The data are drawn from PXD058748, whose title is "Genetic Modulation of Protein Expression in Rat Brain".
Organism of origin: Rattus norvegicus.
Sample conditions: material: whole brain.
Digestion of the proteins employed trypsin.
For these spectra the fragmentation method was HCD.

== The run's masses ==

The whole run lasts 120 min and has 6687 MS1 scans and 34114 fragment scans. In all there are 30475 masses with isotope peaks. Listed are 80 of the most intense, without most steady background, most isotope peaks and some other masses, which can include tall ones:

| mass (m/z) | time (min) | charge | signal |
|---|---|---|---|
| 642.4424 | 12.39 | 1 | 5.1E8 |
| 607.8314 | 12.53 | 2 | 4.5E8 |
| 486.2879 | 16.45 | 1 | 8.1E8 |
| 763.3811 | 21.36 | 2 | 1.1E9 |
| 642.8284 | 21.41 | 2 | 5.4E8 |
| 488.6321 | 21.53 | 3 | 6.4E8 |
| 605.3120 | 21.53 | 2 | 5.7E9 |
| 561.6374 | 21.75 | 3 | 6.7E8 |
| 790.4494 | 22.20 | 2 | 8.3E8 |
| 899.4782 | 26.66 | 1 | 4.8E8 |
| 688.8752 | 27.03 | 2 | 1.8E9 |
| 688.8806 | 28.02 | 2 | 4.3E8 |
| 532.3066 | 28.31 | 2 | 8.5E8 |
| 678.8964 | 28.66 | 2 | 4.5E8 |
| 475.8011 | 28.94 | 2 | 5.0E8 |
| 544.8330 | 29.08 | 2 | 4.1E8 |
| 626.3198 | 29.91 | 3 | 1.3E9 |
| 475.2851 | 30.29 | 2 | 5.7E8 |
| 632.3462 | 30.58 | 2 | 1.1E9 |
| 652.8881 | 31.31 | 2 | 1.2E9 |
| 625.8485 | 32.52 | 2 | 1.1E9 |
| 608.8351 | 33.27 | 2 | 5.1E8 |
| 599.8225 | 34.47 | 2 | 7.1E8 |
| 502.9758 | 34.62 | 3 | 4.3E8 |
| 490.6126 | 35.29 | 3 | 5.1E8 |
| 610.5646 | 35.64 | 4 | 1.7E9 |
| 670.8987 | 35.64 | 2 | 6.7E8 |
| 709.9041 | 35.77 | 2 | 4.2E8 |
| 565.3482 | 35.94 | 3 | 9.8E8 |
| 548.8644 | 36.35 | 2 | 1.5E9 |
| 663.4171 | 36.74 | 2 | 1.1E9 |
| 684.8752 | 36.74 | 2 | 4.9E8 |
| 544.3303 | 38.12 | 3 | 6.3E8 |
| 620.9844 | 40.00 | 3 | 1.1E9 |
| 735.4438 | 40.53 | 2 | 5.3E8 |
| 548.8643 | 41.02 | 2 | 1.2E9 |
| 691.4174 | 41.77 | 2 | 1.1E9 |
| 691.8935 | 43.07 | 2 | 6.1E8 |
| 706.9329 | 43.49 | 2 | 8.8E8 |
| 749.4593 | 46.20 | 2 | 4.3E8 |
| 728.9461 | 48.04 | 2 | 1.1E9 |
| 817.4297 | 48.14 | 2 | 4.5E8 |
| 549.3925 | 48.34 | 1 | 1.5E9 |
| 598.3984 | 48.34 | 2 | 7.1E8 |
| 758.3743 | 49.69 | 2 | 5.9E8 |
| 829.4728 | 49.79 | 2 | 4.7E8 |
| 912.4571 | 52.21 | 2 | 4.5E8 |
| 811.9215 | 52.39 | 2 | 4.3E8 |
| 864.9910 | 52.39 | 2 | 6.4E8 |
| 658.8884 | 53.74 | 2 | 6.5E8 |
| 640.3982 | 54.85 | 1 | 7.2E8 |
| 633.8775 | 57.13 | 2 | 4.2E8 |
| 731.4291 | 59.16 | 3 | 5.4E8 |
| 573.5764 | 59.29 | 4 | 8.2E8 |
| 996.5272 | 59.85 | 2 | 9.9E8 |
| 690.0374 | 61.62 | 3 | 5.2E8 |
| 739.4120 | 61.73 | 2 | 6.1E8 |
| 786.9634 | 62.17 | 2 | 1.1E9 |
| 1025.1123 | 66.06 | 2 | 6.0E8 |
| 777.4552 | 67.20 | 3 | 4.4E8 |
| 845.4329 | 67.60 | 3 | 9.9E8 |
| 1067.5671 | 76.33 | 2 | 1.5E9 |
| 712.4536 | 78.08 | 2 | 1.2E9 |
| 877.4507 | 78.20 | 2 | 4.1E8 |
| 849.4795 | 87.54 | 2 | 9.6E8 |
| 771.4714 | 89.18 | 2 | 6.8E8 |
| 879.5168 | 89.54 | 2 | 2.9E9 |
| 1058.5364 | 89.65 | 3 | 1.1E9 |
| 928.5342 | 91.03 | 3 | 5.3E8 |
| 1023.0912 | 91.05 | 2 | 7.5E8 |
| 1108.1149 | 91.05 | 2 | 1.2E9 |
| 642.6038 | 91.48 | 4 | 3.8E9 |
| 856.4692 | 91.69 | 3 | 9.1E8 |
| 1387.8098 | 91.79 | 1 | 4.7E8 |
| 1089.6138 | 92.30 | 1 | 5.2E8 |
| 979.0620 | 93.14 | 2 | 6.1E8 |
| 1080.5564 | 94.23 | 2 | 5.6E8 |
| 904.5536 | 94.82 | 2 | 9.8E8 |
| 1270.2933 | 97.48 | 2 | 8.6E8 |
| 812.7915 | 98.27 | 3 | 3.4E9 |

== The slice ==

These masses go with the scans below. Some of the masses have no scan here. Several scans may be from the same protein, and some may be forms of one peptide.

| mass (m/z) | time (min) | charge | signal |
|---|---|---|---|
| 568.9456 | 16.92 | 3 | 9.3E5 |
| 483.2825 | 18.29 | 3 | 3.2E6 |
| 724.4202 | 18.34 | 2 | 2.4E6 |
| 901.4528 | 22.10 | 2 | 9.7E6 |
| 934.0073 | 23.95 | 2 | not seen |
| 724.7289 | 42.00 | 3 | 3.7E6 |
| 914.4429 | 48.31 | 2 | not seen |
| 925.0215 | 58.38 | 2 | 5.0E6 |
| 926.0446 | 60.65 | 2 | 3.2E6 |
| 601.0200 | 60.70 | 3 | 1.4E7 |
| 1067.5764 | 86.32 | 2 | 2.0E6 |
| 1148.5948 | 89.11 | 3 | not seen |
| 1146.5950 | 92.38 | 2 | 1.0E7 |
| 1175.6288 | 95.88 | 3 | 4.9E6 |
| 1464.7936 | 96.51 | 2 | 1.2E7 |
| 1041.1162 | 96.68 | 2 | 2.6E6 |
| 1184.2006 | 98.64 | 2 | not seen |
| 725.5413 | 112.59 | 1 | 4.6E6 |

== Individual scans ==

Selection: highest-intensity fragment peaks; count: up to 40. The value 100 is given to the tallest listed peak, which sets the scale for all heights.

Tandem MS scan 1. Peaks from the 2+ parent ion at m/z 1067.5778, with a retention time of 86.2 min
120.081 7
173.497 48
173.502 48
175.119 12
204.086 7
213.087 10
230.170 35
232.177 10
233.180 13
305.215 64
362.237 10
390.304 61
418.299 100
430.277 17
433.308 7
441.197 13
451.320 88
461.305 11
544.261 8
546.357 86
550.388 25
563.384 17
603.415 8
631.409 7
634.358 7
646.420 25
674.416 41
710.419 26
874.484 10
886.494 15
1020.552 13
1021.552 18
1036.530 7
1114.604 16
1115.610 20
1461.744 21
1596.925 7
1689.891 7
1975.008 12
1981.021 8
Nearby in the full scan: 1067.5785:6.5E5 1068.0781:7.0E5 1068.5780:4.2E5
Call: (+304.21)-IQQPDLDFYC(+57.02)VK(+304.21), secure
Protein: Ubiquitin carboxyl-terminal hydrolase MINDY-1 (Mindy1, Q5BJQ2)
What each peak is: F immonium 120.081, int(PD) 213.087, tag ion 305.215, a1 390.304, b1 418.299, y1-18 433.308, int(PDLD) 441.197, y1 451.320, b2 546.357, y2 550.388, a3 646.420, b3 674.416, y3 710.419, b5 886.494, y5 1020.552, b7 1114.604, b7 M+1 1115.610

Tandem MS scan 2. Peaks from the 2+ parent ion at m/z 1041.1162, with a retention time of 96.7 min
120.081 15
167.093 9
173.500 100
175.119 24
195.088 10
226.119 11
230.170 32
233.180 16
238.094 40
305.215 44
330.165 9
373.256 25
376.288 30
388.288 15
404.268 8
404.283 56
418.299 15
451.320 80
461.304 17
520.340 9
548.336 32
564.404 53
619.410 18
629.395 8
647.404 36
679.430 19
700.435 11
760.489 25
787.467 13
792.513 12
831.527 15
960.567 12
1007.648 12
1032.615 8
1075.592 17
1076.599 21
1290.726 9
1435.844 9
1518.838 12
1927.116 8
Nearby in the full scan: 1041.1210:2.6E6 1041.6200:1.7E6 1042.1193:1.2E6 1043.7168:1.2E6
Call: (+304.21)-VGSVLAEDLTLDLK(+304.21), secure
Protein: Adenomatous polyposis coli protein (Apc, P70478)
What each peak is: tag ion 305.215, int(DLT) 330.165, a1 376.288, b1 404.283, y1 451.320, b2 461.304, a3 520.340, b3 548.336, y2 564.404, a4 619.410, b4-18 629.395, b4 647.404, y3 679.430, b5 760.489, y4 792.513, b6 831.527, b7 960.567, prec-17(2+) 1032.615, b8 1075.592, b8 M+1 1076.599

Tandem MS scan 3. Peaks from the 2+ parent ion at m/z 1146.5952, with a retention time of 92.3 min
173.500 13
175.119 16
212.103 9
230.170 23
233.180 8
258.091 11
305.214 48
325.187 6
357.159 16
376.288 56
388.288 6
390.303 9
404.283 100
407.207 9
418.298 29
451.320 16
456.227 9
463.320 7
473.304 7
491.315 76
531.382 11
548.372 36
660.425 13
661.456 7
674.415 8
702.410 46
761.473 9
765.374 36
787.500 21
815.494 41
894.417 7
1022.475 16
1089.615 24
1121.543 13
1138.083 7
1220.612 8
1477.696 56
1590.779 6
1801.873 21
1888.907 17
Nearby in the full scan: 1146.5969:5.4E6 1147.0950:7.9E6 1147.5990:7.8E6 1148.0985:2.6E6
Call: (+304.21)-VSPNLPC(+57.02)VVQEGAMVMTR, secure
Protein: Pyrroline-5-carboxylate reductase 3 (Pycr3, A0A8I5Y6S6)
What each peak is: y1 175.119, int(PN) 212.103, int(PC(+57.02)) 258.091, tag ion 305.214, int(PNL) 325.187, int(PC(+57.02)V) 357.159, a1 376.288, b1 404.283, y3 407.207, int(PC(+57.02)VV) 456.227, a2 463.320, b2-18 473.304, b2 491.315, a4 674.415, b4 702.410, y7 765.374, a5 787.500, b5 815.494, y8 894.417, y9 1022.475, y10 1121.543, prec-17(2+) 1138.083, y11 1220.612, y13 1477.696, y14 1590.779, y16 1801.873, y17 1888.907

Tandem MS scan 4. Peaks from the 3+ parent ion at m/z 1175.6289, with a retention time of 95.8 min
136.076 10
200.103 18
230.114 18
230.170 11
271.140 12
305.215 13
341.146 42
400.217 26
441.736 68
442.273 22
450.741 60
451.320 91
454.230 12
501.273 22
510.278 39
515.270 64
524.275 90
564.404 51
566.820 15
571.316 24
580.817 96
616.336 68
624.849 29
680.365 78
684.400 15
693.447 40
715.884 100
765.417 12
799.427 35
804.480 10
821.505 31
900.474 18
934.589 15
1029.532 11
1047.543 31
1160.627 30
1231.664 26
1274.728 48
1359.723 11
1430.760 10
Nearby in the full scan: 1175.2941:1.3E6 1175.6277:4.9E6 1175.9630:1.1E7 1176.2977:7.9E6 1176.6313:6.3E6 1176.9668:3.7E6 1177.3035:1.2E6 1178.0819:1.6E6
Call: (+304.21)-HELDTFLAQAVSTQLYEPDQLQELK(+304.21), secure
Protein: Family with sequence similarity 120 member C (Fam120c, A0A8I6A052)
What each peak is: Y immonium 136.076, int(AQ) 200.103, int(TQ) 230.114, int(AQA) 271.140, tag ion 305.215, int(PDQ) 341.146, b4(2+) 400.217, b5-18(2+) 441.736, b1 442.273, b5(2+) 450.741, y1 451.320, int(PDQL) 454.230, b6-18(2+) 515.270, b6(2+) 524.275, y2 564.404, b2 571.316, b7(2+) 580.817, b8(2+) 616.336, b9(2+) 680.365, b3 684.400, y3 693.447, b10(2+) 715.884, b11(2+) 765.417, b4 799.427, y4-17 804.480, y4 821.505, b5 900.474, y5 934.589, b6-18 1029.532, b6 1047.543, b7 1160.627, b8 1231.664, y8 1274.728, b9 1359.723, b10 1430.760

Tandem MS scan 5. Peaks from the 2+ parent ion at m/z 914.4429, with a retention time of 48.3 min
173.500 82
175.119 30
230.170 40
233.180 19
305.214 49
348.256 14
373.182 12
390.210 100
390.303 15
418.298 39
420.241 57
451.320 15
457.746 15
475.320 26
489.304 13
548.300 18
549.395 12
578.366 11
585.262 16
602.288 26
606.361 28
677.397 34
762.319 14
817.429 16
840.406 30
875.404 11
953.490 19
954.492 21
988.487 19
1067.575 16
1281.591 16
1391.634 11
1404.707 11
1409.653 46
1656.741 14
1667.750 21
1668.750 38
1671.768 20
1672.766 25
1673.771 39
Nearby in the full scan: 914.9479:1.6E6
Call: (+304.21)-DQYELLC(+57.02)PDNTR, secure
Protein: Inhibitor of carbonic anhydrase (Inhca, A0ABK0LXQ3)
What each peak is: y1 175.119, tag ion 305.214, y3-17 373.182, y3 390.210, b1 420.241, b2 548.300, y5-17 585.262, y5 602.288, y6 762.319, b4 840.406, y7 875.404, b5 953.490, b5 M+1 954.492, y8 988.487, y11-17 1391.634

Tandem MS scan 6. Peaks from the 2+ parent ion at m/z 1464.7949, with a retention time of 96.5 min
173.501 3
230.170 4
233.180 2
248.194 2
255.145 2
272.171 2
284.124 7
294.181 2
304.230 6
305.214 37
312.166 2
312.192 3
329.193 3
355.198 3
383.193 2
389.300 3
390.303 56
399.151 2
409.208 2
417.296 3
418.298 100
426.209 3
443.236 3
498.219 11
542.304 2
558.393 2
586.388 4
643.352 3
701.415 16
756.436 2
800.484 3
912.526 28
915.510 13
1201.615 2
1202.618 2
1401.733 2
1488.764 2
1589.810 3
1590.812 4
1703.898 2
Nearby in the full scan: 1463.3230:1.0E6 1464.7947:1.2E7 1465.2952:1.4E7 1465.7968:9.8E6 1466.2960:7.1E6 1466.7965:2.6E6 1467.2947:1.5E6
Call: (+304.21)-IPADVDPLTITSSLSSDGVLTVNGPR, secure
Protein: Alpha-crystallin B chain (Cryab, P23928)
What each peak is: y2-17 255.145, y2 272.171, int(PAD) 284.124, int(PLT-18) 294.181, tag ion 305.214, y3-17 312.166, int(PLT) 312.192, y3 329.193, int(PADV) 383.193, a1 390.303, b1 418.298, y4-17 426.209, y4 443.236, int(PADVD) 498.219, y5 542.304, a3 558.393, b3 586.388, y6 643.352, b4 701.415, y7 756.436, b5 800.484, y9 912.526, b6 915.510, y12 1201.615, y12 M+1 1202.618, y14 1401.733, y15 1488.764, y16 1589.810, y16 M+1 1590.812

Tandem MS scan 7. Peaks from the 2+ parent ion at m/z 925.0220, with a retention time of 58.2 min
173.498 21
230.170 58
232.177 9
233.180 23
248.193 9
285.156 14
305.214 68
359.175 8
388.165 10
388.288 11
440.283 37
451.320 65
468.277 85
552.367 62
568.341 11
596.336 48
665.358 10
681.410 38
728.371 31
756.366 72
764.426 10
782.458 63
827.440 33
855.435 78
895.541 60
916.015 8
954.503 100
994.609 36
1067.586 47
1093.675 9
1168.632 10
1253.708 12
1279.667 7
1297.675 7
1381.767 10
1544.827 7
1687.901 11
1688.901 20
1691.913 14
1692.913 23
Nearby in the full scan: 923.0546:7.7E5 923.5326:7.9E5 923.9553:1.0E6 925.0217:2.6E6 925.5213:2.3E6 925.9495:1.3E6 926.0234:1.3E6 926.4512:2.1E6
Call: (+304.21)-YQC(+57.02)VVLTETK(+304.21), secure
Protein: Ubiquitin-like modifier activating enzyme 6 (Uba6, A0ABK0LTY5)
What each peak is: tag ion 305.214, int(C(+57.02)VV) 359.175, int(QC(+57.02)V) 388.165, a1 440.283, y1 451.320, b1 468.277, y2 552.367, a2 568.341, b2 596.336, y3 681.410, a3 728.371, b3 756.366, y4 782.458, a4 827.440, b4 855.435, y5 895.541, prec-18(2+) 916.015, b5 954.503, y6 994.609, b6 1067.586, y7 1093.675, b7 1168.632, y8 1253.708, b8-18 1279.667, b8 1297.675, y9 1381.767

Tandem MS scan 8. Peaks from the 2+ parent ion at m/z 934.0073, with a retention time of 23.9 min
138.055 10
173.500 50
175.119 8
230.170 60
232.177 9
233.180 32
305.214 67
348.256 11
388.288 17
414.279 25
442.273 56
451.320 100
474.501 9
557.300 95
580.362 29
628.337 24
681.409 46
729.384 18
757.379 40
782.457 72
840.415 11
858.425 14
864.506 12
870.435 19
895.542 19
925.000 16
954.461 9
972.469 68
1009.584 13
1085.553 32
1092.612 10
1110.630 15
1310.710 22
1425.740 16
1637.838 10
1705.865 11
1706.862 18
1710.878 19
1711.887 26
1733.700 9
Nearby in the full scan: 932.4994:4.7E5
Call: (+304.21)-HDAETNITTEK(+304.21), secure
Protein: Kinesin-like protein KIF1A (Kif1a, F1M4A4)
What each peak is: tag ion 305.214, a1 414.279, b1 442.273, y1 451.320, b2 557.300, y2 580.362, b3 628.337, y3 681.409, a4 729.384, b4 757.379, y4 782.457, b5-18 840.415, b5 858.425, y5 895.542, prec-18(2+) 925.000, b6-18 954.461, b6 972.469, y6 1009.584, b7 1085.553, y7-18 1092.612, y7 1110.630, y9 1310.710, y10 1425.740

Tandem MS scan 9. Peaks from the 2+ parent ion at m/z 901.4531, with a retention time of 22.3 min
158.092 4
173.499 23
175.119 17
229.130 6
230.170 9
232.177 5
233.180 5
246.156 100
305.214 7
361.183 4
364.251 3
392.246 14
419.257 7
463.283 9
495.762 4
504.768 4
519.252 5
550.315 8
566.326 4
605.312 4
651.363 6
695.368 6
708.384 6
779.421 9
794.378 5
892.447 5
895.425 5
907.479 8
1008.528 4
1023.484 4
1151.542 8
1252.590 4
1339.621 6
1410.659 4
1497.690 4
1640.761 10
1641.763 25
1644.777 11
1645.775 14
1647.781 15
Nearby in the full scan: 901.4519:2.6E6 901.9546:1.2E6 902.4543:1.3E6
Call: (+304.21)-SASTGAQTFQSADAR, secure
Protein: Sodium- and chloride-dependent glycine transporter 2 (Slc6a5, P58295)
What each peak is: y1-17 158.092, y1 175.119, y2-17 229.130, y2 246.156, tag ion 305.214, y3 361.183, a1 364.251, b1 392.246, b2 463.283, y5 519.252, b3 550.315, b4 651.363, b5 708.384, b6 779.421, y7 794.378, prec-18(2+) 892.447, y8 895.425, b7 907.479, b8 1008.528, y9 1023.484, y11 1151.542, y12 1252.590, y13 1339.621, y14 1410.659

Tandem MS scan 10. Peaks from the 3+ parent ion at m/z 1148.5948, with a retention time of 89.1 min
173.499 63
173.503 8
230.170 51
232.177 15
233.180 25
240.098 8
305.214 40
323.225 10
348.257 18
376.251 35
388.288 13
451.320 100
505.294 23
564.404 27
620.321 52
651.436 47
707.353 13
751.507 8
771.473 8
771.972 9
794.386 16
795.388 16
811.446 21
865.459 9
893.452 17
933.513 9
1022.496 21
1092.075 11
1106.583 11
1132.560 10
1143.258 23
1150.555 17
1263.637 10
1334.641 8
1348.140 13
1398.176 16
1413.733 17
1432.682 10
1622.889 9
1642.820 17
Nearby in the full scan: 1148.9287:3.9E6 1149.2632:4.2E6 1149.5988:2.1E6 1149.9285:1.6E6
Call: (+304.21)-AEDSSVEQLSTEIEPSREESWVSIK(+304.21), secure
Protein: A-kinase anchor protein 12 (Akap12, Q5QD51)
What each peak is: tag ion 305.214, a1 348.257, b1 376.251, y1 451.320, b2 505.294, y2 564.404, b3 620.321, y3 651.436, b4 707.353, b5 794.386, y11(2+) 811.446, a6 865.459, b6 893.452, b7 1022.496, b8 1150.555, b9 1263.637

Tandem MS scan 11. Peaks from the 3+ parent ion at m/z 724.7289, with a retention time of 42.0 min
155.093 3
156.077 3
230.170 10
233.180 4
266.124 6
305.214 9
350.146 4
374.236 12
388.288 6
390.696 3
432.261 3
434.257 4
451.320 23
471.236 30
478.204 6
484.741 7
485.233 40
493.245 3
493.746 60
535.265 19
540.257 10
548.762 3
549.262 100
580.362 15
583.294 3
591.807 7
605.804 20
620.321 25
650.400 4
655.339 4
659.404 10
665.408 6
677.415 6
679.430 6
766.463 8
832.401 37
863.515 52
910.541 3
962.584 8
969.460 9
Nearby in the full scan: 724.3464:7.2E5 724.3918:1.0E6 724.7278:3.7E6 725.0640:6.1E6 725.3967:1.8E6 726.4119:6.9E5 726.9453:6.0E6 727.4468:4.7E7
Call: (+304.21)-EGEPDHQIVPSVEK(+304.21), secure
Protein: PDZ domain-containing protein 8 (Pdzd8, D3ZXY2)
What each peak is: int(HQ) 266.124, tag ion 305.214, int(PDH) 350.146, y5(2+) 432.261, b1 434.257, y1 451.320, int(PDHQ) 478.204, b6(2+) 485.233, b7-18(2+) 540.257, b7(2+) 549.262, y2 580.362, b8(2+) 605.804, b3 620.321, b9(2+) 655.339, y3 679.430, y4 766.463, b5 832.401, y5 863.515, y6 962.584, b6 969.460

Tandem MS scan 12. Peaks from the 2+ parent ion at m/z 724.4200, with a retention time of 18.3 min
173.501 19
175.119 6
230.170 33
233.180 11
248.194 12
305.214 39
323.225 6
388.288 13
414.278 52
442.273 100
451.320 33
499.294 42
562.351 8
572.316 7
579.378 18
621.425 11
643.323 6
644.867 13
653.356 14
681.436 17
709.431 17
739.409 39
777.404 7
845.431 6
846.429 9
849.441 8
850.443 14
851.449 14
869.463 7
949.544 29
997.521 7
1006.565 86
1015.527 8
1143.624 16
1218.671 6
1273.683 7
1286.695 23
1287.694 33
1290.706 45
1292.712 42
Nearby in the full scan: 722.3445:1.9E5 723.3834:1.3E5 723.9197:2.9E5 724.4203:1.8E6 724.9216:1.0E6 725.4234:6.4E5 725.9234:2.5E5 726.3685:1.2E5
Call: (+304.21)-HGPIC(+57.02)QK(+304.21), secure
Protein: Zinc finger C2HC domain-containing protein 1A (Zc2hc1a, A0A8I6AU51)
What each peak is: tag ion 305.214, a1 414.278, b1 442.273, y1 451.320, b2 499.294, y2-17 562.351, y2 579.378, a4 681.436, b4 709.431, y3 739.409, b5-18 851.449, b5 869.463, y5 949.544, b6 997.521, y6 1006.565

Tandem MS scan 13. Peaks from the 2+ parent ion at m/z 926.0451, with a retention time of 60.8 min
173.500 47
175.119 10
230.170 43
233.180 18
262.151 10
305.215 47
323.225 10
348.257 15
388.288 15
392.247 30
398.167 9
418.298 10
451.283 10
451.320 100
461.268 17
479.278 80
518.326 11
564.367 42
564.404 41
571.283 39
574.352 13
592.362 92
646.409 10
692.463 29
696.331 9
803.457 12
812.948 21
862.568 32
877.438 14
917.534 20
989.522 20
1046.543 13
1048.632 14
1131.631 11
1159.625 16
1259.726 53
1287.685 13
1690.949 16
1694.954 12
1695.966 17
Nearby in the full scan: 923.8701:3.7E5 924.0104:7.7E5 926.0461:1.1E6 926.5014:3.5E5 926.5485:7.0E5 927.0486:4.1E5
Call: (+304.21)-SSLPNGEGLQLK(+304.21), secure
Protein: Protein phosphatase 1H (Ppm1h, Q5M821)
What each peak is: tag ion 305.215, b1 392.247, int(PNGE) 398.167, a2 451.283, y1 451.320, b2-18 461.268, b2 479.278, a3 564.367, y2 564.404, b3-18 574.352, b3 592.362, y3 692.463, b5 803.457, y5 862.568, prec-17(2+) 917.534, b7 989.522, b8 1046.543, y7 1048.632, a9 1131.631, b9 1159.625, y9 1259.726, b10 1287.685

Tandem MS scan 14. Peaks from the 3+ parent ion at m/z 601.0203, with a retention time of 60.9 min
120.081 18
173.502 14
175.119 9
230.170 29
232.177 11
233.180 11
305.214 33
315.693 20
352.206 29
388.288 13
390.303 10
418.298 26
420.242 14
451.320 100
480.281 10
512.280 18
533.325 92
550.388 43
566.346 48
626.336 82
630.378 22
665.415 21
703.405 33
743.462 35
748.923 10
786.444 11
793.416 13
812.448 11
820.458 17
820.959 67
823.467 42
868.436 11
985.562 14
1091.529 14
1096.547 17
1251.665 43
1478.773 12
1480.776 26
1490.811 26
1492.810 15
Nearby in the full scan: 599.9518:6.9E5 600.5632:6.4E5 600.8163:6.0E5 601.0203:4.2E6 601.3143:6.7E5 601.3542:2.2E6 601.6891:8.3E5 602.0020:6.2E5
Call: (+304.21)-DRFSVNLDVK(+304.21), secure
Protein: Alpha-crystallin B chain (Cryab, P23928)
What each peak is: F immonium 120.081, tag ion 305.214, b1 420.242, y1 451.320, b6(2+) 512.280, y2 550.388, b8(2+) 626.336, y3 665.415, b4-17 793.416, b8 1251.665

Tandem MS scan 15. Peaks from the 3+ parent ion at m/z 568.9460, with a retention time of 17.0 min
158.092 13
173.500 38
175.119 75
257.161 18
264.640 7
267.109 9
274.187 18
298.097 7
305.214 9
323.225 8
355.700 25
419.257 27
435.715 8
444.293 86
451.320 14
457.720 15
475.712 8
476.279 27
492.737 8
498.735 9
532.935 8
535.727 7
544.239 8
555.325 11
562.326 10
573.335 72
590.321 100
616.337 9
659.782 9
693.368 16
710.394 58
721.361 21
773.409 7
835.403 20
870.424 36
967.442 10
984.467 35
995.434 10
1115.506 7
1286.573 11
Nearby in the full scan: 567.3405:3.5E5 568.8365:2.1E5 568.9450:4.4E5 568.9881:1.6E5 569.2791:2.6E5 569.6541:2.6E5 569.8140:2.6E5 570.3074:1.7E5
Call: (+304.21)-NGNMNC(+57.02)HEGIVR, secure
Protein: Ribonuclease 4 (Rnase4, O55004)
What each peak is: y1-17 158.092, y1 175.119, y2-17 257.161, int(HE) 267.109, y2 274.187, int(C(+57.02)H) 298.097, tag ion 305.214, y6(2+) 355.700, b1 419.257, y7(2+) 435.715, y4 444.293, b2 476.279, y8(2+) 492.737, y5-18 555.325, a3 562.326, y5 573.335, b3 590.321, b9(2+) 659.782, y6-17 693.368, y6 710.394, b4 721.361, b5 835.403, y7 870.424, y8-17 967.442, y8 984.467, b6 995.434, y9 1115.506, y11 1286.573

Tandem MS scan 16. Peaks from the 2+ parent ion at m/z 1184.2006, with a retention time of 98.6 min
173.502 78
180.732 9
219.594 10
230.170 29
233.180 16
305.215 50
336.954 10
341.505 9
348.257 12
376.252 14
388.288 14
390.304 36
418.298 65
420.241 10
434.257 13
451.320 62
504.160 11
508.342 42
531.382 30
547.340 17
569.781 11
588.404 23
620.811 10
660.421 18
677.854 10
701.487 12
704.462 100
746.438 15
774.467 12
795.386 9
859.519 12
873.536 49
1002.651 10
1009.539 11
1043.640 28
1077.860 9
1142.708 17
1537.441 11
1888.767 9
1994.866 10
Call: (+304.21)-ILGLGDLGVYGMGIPVGK(+304.21), secure
Protein: Malic enzyme (Me2, A0A0G2K502)
What each peak is: tag ion 305.215, a1 390.304, b1 418.298, y1 451.320, y2 508.342, b2 531.382, b3 588.404, b4 701.487, y4 704.462, b6 873.536, b8 1043.640, b9 1142.708

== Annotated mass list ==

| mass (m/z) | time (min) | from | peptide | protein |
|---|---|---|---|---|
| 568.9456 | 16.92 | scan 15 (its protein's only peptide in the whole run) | (+304.21)-NGNMNC(+57.02)HEGIVR | Rnase4 (rests on one peptide) |
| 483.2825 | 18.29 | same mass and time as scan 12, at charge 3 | (+304.21)-HGPIC(+57.02)QK(+304.21) | Zc2hc1a |
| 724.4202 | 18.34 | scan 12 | (+304.21)-HGPIC(+57.02)QK(+304.21) | Zc2hc1a |
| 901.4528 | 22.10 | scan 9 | (+304.21)-SASTGAQTFQSADAR | Slc6a5 |
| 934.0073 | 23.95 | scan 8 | (+304.21)-HDAETNITTEK(+304.21) | Kif1a |
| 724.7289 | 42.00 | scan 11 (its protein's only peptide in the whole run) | (+304.21)-EGEPDHQIVPSVEK(+304.21) | Pdzd8 (rests on one peptide) |
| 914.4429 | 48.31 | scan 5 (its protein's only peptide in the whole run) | (+304.21)-DQYELLC(+57.02)PDNTR | Inhca (rests on one peptide) |
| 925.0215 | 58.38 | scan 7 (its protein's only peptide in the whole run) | (+304.21)-YQC(+57.02)VVLTETK(+304.21) | Uba6 (rests on one peptide) |
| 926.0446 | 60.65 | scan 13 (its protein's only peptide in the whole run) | (+304.21)-SSLPNGEGLQLK(+304.21) | Ppm1h (rests on one peptide) |
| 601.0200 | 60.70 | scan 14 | (+304.21)-DRFSVNLDVK(+304.21) | Cryab |
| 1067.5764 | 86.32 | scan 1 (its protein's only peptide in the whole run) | (+304.21)-IQQPDLDFYC(+57.02)VK(+304.21) | Mindy1 (rests on one peptide) |
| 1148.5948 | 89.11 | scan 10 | (+304.21)-AEDSSVEQLSTEIEPSREESWVSIK(+304.21) | Akap12 |
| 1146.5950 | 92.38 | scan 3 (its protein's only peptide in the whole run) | (+304.21)-VSPNLPC(+57.02)VVQEGAMVMTR | Pycr3 (rests on one peptide) |
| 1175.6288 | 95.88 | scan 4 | (+304.21)-HELDTFLAQAVSTQLYEPDQLQELK(+304.21) | Fam120c |
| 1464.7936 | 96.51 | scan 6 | (+304.21)-IPADVDPLTITSSLSSDGVLTVNGPR | Cryab |
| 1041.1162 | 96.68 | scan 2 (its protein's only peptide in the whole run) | (+304.21)-VGSVLAEDLTLDLK(+304.21) | Apc (rests on one peptide) |
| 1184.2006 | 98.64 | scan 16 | (+304.21)-ILGLGDLGVYGMGIPVGK(+304.21) | Me2 |
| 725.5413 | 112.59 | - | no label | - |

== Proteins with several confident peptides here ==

- Scans 6 and 14: 2 peptides of Alpha-crystallin B chain (Cryab, P23928). These scans cover residues 73-82 and 124-149 of its 175 residues.